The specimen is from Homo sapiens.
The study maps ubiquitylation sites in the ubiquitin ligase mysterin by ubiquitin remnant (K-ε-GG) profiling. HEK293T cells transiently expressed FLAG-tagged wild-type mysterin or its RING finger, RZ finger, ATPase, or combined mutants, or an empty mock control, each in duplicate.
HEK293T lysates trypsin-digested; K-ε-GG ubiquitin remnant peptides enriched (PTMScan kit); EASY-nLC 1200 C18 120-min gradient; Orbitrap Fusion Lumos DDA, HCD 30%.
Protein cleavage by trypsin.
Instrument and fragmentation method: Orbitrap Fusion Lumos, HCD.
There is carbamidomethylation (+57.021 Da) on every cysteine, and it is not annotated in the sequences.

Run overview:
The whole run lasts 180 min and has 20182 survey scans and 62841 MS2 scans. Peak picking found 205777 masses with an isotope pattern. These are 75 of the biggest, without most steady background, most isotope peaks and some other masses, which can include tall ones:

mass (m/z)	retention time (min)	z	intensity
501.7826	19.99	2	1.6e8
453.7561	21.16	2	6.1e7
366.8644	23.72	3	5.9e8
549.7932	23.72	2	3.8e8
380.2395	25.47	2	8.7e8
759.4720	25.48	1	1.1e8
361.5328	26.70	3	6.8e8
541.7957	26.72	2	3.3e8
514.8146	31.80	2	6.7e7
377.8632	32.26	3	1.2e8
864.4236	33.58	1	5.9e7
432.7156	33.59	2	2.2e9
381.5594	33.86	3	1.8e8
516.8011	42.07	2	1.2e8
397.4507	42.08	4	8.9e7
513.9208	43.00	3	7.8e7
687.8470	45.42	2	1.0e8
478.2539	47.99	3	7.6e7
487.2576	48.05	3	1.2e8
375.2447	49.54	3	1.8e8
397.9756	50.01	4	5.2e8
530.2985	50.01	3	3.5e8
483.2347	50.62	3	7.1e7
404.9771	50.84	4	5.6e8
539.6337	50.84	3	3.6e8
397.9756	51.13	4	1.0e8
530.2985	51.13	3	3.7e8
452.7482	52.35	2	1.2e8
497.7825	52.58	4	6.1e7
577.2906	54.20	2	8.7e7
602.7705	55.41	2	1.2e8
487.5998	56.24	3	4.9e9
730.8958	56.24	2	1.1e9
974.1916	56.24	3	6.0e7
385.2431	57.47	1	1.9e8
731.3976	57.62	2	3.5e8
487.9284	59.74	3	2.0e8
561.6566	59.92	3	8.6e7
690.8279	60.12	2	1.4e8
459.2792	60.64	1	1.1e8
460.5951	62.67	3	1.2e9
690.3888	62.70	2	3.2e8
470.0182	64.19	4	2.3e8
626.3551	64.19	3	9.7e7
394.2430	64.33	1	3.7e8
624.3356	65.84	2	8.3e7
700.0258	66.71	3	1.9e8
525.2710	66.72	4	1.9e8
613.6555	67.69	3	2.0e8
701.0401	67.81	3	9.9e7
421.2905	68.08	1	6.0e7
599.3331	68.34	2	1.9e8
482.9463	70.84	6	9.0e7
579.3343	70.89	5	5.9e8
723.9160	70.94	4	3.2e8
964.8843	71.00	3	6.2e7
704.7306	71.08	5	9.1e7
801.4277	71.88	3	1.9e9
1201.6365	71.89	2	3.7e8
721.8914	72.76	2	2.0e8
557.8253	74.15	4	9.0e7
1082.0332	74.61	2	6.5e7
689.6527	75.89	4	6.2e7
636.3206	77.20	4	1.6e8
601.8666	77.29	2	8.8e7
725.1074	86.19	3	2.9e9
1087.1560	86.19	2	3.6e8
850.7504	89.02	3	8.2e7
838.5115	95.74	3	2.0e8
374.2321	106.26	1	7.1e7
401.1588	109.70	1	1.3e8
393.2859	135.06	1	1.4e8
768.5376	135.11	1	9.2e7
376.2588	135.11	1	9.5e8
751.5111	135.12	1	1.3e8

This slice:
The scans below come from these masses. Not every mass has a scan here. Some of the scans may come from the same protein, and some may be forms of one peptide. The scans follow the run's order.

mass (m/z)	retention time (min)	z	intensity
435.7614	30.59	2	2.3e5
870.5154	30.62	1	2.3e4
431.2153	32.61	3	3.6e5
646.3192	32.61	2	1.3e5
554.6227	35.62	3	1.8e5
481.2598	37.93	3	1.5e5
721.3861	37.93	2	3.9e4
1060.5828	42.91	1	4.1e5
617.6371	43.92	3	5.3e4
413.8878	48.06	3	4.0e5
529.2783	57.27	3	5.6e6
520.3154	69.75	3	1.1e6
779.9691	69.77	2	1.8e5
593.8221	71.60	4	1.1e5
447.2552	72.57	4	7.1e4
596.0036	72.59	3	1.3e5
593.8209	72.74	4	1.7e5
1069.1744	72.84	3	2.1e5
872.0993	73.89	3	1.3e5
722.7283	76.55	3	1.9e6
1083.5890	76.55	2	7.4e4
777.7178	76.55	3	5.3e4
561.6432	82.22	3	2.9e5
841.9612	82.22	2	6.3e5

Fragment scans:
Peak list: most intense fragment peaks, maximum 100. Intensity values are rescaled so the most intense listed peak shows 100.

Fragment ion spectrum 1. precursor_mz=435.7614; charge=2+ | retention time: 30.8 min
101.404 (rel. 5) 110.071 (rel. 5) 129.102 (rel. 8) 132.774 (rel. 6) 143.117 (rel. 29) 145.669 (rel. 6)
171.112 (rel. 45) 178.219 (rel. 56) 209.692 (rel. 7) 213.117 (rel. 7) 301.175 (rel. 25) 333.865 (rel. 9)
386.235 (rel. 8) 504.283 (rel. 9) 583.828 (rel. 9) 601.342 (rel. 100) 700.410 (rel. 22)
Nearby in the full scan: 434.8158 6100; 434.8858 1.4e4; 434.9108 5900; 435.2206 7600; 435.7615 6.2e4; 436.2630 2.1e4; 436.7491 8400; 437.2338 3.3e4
Proposed sequence: AVVPSK[GG]R
Certainty: 0.98
Protein: Heterogeneous nuclear ribonucleoproteins C1/C2 (HNRNPC, P07910) (or a close relative)
Annotation: y4 = 601.34 | b2 = 171.11 | a2 = 143.12 | y4++ = 301.18 | y5 = 700.41

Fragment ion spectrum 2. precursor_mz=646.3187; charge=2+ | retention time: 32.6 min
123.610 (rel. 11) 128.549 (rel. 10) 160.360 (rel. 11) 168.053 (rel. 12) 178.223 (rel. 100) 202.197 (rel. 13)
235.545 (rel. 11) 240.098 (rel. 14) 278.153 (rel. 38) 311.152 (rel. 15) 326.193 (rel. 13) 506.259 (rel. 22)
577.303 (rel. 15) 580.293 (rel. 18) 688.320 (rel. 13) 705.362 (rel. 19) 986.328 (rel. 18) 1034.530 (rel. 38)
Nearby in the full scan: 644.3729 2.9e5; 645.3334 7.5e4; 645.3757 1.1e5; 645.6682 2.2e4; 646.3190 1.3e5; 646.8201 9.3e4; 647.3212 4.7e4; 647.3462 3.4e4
Proposed sequence: EQSK[GG]QAVEMK
Certainty: 0.99
Protein: Heterogeneous nuclear ribonucleoproteins C1/C2 (HNRNPC, P07910)
Annotation: y2 = 278.15 | y8 = 1034.53 | y4 = 506.26 | y6 = 705.36 | y5 = 577.30 | b2-H2O = 240.10

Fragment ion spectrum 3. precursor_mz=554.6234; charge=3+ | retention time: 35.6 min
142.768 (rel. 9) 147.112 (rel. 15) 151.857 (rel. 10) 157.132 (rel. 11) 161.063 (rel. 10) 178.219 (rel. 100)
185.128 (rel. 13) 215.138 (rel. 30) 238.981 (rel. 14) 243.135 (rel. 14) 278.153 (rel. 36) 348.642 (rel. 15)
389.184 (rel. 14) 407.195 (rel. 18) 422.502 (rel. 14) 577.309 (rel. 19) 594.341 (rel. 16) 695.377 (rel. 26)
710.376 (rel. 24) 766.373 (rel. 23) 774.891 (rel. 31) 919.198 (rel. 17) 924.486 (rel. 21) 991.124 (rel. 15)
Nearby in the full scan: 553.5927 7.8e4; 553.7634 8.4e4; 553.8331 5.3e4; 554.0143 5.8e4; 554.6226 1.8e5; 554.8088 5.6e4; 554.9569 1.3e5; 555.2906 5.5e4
Proposed sequence: IEK[GG]EQSKQAVEMK
Certainty: 0.50
Alternatives: IEKEQSK[GG]QAVEMK 0.50
The site of the modification is ambiguous.
Protein: Heterogeneous nuclear ribonucleoproteins C1/C2 (HNRNPC, P07910)
Annotation for the leading candidate: y2 = 278.15 | y12++ = 774.89 | a2 = 215.14 | y11++ = 710.38 | y12-NH3++ = 766.37 | y5 = 577.31 | y3 = 407.20 | y1 = 147.11 | y3-H2O = 389.18 | b2 = 243.14

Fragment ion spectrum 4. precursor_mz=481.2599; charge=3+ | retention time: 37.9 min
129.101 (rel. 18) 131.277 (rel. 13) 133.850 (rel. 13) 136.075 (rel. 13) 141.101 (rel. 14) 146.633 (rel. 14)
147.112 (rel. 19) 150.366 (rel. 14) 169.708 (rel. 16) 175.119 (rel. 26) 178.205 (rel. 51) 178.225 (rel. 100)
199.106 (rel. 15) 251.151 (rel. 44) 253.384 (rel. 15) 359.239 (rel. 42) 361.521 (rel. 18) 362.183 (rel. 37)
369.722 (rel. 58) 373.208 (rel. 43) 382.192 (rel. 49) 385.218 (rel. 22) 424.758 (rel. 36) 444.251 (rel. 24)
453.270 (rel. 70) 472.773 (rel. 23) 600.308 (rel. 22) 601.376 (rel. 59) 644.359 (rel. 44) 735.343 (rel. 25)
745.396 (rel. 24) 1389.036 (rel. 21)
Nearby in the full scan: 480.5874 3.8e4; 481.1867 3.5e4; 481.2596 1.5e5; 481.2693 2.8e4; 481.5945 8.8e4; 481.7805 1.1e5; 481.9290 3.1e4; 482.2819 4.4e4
Proposed sequence: K[GG]AASQPTSLAPEK
Certainty: 0.99
Protein: Membrane-bound acylglycerophosphatidylinositol O-acyltransferase MBOAT7 (MBOAT7, Q96N66)
Annotation: y6 = 644.36 | y3 = 373.21 | b5 = 600.31 | b3 = 385.22 | y1 = 147.11 | y1-H2O = 129.10

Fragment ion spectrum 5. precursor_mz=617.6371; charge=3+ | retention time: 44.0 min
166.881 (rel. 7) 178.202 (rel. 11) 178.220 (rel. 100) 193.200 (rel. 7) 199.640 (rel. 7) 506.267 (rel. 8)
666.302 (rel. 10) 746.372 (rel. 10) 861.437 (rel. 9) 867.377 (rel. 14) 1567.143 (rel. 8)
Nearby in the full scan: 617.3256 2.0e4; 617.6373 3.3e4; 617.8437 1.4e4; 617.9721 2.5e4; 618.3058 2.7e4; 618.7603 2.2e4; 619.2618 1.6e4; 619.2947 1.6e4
Proposed sequence: LK[GG]GHTSFVNSCYPAR
Certainty: 0.60
Protein: U5 small nuclear ribonucleoprotein 40 kDa protein (SNRNP40, Q96DI7), if the peptide is right
Annotation: y7 = 867.38 | y5 = 666.30 | y4 = 506.27

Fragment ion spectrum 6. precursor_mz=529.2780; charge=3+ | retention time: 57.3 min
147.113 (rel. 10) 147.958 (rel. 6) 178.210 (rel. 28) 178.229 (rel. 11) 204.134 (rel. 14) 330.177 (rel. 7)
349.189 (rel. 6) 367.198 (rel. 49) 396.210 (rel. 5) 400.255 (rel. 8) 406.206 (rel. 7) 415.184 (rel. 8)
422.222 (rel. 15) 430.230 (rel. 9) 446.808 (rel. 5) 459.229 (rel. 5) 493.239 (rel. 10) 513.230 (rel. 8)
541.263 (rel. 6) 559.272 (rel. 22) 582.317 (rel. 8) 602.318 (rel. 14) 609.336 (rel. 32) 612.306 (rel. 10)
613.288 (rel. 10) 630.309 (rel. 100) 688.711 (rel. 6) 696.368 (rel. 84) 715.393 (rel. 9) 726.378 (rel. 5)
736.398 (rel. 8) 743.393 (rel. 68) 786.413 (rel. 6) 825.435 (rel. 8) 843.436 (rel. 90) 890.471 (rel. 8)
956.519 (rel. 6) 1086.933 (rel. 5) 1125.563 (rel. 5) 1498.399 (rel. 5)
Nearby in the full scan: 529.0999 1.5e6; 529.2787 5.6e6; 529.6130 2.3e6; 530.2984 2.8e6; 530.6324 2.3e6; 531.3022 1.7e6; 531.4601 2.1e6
Proposed sequence: KSDVEAIFSK[GG]YGK
Certainty: 0.99
Protein: Heterogeneous nuclear ribonucleoproteins C1/C2 (HNRNPC, P07910) (or a close relative)
Annotation: b6 = 630.31 | y6 = 843.44 | y5 = 696.37 | b7 = 743.39 | y3 = 367.20 | y4 = 609.34 | b5 = 559.27 | y6++ = 422.22 | y2 = 204.13 | a6 = 602.32 | y1 = 147.11 | b6-NH3 = 613.29 | int SK[GG]Y = 493.24 | b4 = 430.23 | int DVEA = 415.18 | int K[GG]Y = 406.21 | int SK[GG] = 330.18 | y7 = 956.52 | b5-H2O = 541.26 | y3-H2O = 349.19

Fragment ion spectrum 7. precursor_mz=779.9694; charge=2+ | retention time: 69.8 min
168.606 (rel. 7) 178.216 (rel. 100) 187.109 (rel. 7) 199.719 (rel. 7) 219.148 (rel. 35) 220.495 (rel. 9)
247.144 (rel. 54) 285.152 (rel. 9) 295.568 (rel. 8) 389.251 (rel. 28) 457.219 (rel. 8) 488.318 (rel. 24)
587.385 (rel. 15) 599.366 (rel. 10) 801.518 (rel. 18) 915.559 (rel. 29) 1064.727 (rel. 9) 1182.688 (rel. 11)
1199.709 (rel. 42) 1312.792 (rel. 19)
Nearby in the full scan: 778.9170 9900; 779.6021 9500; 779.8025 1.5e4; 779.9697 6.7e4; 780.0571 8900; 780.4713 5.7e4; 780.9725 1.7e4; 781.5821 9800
Proposed sequence: VFIGNLNTLVVK[GG]K
Certainty: 0.95
Protein: Heterogeneous nuclear ribonucleoproteins C1/C2 (HNRNPC, P07910) (or a close relative)
Annotation: b2 = 247.14 | y10 = 1199.71 | a2 = 219.15 | y7 = 915.56 | y2 = 389.25 | y3 = 488.32 | y11 = 1312.79 | y6 = 801.52 | y4 = 587.39 | y10-NH3 = 1182.69

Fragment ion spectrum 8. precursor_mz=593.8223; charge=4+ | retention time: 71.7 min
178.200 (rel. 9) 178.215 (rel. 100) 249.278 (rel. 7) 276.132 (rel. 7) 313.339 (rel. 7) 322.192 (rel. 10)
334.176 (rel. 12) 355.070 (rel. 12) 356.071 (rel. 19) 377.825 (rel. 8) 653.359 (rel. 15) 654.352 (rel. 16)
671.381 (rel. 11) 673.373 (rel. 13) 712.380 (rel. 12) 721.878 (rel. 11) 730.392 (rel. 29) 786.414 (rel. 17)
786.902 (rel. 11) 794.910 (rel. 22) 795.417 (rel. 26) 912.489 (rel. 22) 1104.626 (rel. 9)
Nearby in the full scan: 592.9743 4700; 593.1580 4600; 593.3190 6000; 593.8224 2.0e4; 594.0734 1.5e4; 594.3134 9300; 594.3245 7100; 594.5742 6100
Proposed sequence: QKVDSLLENLEKIEK[GG]EQSK
Certainty: 0.30
Alternatives: QKVDSLLENLEK[GG]IEKEQSK 0.25
The site of the modification is ambiguous.
Protein: Heterogeneous nuclear ribonucleoproteins C1/C2 (HNRNPC, P07910) (or a close relative), if the peptide is right
Annotation for the leading candidate: y11++ = 730.39 | y12++ M+1 = 795.42 | y12++ = 794.91 | y12-NH3++ = 786.41 | b6-NH3 = 654.35 | b6-H2O = 653.36 | y10++ = 673.37 | b6 = 671.38 | y11-NH3++ = 721.88

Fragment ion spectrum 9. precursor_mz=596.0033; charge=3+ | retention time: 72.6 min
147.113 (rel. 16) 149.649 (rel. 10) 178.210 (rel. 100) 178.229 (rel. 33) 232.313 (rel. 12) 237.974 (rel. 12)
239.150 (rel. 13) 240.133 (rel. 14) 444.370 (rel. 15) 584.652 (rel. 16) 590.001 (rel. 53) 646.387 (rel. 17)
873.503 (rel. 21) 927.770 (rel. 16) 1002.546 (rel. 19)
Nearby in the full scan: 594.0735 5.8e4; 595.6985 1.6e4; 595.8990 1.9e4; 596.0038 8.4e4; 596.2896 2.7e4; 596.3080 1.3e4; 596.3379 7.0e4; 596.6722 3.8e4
Proposed sequence: QKVDSLLENLEKIEK
Certainty: 0.90
Protein: Heterogeneous nuclear ribonucleoproteins C1/C2 (HNRNPC, P07910) (or a close relative)
Annotation: precursor-H2O+++ = 590.00 | y7 = 873.50 | y8 = 1002.55 | y5 = 646.39 | y1 = 147.11 | b2-NH3 = 240.13 | b2-H2O = 239.15

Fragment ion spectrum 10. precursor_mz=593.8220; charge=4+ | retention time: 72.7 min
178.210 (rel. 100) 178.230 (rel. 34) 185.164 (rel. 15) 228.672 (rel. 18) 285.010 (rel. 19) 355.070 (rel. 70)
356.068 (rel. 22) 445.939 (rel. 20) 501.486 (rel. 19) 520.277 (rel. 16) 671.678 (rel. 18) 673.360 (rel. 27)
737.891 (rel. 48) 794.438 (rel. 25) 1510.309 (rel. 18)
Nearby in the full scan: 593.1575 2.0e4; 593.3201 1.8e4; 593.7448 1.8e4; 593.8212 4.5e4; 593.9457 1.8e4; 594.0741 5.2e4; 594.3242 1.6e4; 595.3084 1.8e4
Proposed sequence: QK[GG]VDSLLENLEKIEKEQSK
Certainty: 0.60
Protein: Heterogeneous nuclear ribonucleoproteins C1/C2 (HNRNPC, P07910) (or a close relative), if the peptide is right
Annotation: y12++ = 737.89 | y11++ = 673.36 | y13++ = 794.44

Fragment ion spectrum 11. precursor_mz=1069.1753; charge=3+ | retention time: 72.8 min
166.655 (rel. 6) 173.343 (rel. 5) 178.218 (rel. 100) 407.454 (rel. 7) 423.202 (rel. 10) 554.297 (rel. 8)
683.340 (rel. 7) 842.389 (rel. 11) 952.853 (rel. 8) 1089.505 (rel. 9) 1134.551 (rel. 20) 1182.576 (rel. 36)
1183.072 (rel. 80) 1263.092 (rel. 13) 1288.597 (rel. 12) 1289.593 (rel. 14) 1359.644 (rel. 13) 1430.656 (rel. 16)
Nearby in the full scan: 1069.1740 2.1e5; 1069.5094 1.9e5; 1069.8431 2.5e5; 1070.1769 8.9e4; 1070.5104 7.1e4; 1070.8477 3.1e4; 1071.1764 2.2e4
Proposed sequence: AGGGPTLQCPPPSSPEK[GG]AASLEYDYETIR
Certainty: 0.60
Protein: Membrane-bound acylglycerophosphatidylinositol O-acyltransferase MBOAT7 (MBOAT7, Q96N66), if the peptide is right
Annotation: y20++ M+1 = 1183.07 | y20++ = 1182.58 | y12 = 1430.66 | b14-H2O = 1289.59 | y11 = 1359.64 | b24++ = 1263.09 | y10 = 1288.60 | b9 = 842.39 | b6-H2O = 423.20 | b7 = 554.30

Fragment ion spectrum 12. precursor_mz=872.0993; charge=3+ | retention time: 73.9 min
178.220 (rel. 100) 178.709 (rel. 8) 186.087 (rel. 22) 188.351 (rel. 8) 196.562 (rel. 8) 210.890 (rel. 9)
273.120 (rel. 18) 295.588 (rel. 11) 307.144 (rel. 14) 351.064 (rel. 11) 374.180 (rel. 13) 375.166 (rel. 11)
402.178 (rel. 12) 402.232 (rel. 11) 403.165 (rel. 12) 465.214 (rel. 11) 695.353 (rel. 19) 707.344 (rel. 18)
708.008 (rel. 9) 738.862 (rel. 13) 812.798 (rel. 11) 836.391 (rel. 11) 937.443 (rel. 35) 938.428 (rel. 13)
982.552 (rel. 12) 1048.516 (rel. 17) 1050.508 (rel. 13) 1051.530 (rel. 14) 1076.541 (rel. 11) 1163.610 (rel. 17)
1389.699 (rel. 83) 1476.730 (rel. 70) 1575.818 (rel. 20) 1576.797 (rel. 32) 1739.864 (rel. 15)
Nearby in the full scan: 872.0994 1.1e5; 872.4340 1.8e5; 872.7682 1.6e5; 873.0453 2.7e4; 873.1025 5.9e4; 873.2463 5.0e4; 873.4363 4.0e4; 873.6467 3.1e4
Proposed sequence: ANSFVGTAQYVSPELLTEK[GG]SACK
Certainty: 0.99
Protein: 3-phosphoinositide-dependent protein kinase 1 (PDPK1, O15530) (or a close relative)
Annotation: y11 = 1389.70 | y12 = 1476.73 | y7 = 937.44 | b2 = 186.09 | y13 = 1575.82 | y11++ = 695.35 | b3 = 273.12 | y5 = 707.34 | y18++ = 1048.52 | y9 = 1163.61 | y2 = 307.14 | y12++ = 738.86 | y8 = 1050.51 | b4-NH3 = 403.17 | b4-H2O = 402.18 | y4 = 465.21 | y6 = 836.39

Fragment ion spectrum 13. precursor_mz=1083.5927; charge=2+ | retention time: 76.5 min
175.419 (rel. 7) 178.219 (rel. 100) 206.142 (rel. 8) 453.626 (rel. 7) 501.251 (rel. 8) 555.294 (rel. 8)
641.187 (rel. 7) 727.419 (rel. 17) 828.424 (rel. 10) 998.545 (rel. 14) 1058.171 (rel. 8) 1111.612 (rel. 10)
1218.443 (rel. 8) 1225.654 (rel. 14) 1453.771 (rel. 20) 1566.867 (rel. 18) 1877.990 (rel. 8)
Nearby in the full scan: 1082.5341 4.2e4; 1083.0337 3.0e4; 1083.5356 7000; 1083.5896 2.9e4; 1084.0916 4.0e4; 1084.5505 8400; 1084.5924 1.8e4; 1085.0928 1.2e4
Proposed sequence: MIAGQVLDINLAAEPK[GG]VNR
Certainty: 0.99
Protein: Heterogeneous nuclear ribonucleoproteins C1/C2 (HNRNPC, P07910)
Annotation: y12 = 1453.77 | y13 = 1566.87 | y5 = 727.42 | y8 = 998.55 | y10 = 1225.65 | y9 = 1111.61 | b8 = 828.42 | b5 = 501.25 | b17 = 1877.99

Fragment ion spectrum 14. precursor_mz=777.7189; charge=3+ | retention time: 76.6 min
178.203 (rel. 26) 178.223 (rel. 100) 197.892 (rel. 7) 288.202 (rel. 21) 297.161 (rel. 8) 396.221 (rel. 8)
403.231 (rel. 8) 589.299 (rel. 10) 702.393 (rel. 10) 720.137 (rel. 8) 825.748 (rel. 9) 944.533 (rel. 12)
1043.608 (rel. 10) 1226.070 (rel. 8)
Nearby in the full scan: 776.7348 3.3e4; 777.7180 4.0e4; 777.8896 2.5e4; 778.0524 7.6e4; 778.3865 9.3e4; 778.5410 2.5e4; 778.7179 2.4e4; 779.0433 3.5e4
Proposed sequence: GPQLVCTGSDDGTVK[GG]LWDIR
Certainty: 0.90
Protein: U5 small nuclear ribonucleoprotein 40 kDa protein (SNRNP40, Q96DI7)
Annotation: y2 = 288.20 | y6 = 944.53 | y4 = 589.30 | y5 = 702.39 | y7 = 1043.61 | b4 = 396.22 | y3 = 403.23

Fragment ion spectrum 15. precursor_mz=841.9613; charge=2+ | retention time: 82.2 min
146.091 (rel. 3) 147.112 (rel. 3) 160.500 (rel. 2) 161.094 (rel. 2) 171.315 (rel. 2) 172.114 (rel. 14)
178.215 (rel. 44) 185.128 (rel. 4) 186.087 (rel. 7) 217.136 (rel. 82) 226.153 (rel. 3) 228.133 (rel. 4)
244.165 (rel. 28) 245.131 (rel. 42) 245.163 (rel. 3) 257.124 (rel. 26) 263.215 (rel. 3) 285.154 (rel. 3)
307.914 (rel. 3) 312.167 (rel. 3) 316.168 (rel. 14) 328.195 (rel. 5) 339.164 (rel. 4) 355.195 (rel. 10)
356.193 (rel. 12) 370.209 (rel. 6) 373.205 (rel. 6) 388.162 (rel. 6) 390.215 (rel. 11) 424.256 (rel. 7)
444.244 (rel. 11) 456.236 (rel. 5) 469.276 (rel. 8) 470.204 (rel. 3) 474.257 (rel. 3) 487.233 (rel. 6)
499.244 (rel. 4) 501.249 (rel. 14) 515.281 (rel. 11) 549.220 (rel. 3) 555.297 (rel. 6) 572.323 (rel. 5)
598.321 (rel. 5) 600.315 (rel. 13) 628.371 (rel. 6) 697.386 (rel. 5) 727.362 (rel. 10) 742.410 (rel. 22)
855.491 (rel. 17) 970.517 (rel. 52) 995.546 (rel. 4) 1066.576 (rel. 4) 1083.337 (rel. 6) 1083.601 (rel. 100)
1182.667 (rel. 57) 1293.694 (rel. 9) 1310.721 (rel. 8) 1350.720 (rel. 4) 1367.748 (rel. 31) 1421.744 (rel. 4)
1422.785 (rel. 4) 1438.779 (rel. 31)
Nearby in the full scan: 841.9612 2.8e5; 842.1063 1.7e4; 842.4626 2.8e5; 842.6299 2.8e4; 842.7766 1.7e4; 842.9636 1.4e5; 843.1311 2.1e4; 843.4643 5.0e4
Against scan 13, this peptide measures about 483.26 Da lighter. Shared peaks include scan 13's b5. Shifted by that mass: that scan's y8 to 515.28 (y5 here), y12 to 970.52 (y9 here), y13 to 1083.60 (y10 here).
Proposed sequence: MIAGQVLDINLAAEPK
Certainty: 0.99
Protein: Heterogeneous nuclear ribonucleoproteins C1/C2 (HNRNPC, P07910)
Annotation: y10 = 1083.60 | a2 = 217.14 | y11 = 1182.67 | y9 = 970.52 | b2 = 245.13 | y13 = 1367.75 | y14 = 1438.78 | y2 = 244.17 | int AGQ = 257.12 | y7 = 742.41 | y8 = 855.49 | b3 = 316.17 | b5 = 501.25 | b6 = 600.32 | int AGQV = 356.19 | y5 = 515.28 | y4 = 444.24 | y3-H2O = 355.20 | b13-NH3 = 1293.69 | int GQ = 186.09 | int IAGQ = 370.21 | y3 = 373.21 | a6 = 572.32 | int IA = 185.13 | int QV = 228.13 | y13-NH3 = 1350.72 | y10-NH3 = 1066.58 | b14-H2O = 1421.74 | int GQV = 285.15 | y2-H2O = 226.15 | y1 = 147.11

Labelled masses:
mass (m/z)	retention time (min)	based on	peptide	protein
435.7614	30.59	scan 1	AVVPSK[GG]R	HNRNPC (or a close relative)
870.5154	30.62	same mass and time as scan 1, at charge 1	AVVPSK[GG]R	HNRNPC (or a close relative)
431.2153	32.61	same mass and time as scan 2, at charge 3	EQSK[GG]QAVEMK	HNRNPC
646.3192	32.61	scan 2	EQSK[GG]QAVEMK	HNRNPC
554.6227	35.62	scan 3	IEK[GG]EQSKQAVEMK (site uncertain)	HNRNPC
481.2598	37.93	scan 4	K[GG]AASQPTSLAPEK	MBOAT7
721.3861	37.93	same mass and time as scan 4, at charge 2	K[GG]AASQPTSLAPEK	MBOAT7
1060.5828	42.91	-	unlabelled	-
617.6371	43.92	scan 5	LK[GG]GHTSFVNSCYPAR (uncertain)	SNRNP40, if the peptide is right
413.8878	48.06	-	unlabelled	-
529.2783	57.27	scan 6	KSDVEAIFSK[GG]YGK	HNRNPC (or a close relative)
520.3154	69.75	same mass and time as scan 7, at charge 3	VFIGNLNTLVVK[GG]K	HNRNPC (or a close relative)
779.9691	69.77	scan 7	VFIGNLNTLVVK[GG]K	HNRNPC (or a close relative)
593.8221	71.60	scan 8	QKVDSLLENLEKIEK[GG]EQSK (only a guess)	HNRNPC (or a close relative), if the peptide is right
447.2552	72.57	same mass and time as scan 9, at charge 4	QKVDSLLENLEKIEK	HNRNPC (or a close relative)
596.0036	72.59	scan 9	QKVDSLLENLEKIEK	HNRNPC (or a close relative)
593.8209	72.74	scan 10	QK[GG]VDSLLENLEKIEKEQSK (uncertain)	HNRNPC (or a close relative), if the peptide is right
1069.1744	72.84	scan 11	AGGGPTLQCPPPSSPEK[GG]AASLEYDYETIR (uncertain)	MBOAT7, if the peptide is right
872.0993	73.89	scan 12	ANSFVGTAQYVSPELLTEK[GG]SACK	PDPK1 (or a close relative)
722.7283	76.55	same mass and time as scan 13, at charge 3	MIAGQVLDINLAAEPK[GG]VNR	HNRNPC
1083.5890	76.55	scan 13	MIAGQVLDINLAAEPK[GG]VNR	HNRNPC
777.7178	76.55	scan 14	GPQLVCTGSDDGTVK[GG]LWDIR	SNRNP40
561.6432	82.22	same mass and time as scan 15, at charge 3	MIAGQVLDINLAAEPK	HNRNPC
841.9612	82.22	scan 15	MIAGQVLDINLAAEPK	HNRNPC

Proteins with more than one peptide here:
- Scans 1, 2, 3, 6, 7, 9, 13 and 15: 8 peptides of Heterogeneous nuclear ribonucleoproteins C1/C2 (HNRNPC, P07910). These scans cover residues 18-42, 74-92, 152-158 and 205-229 of its 306 residues. 4 of the peptides could also come from a close relative. Scans 8 and 10 may belong here too.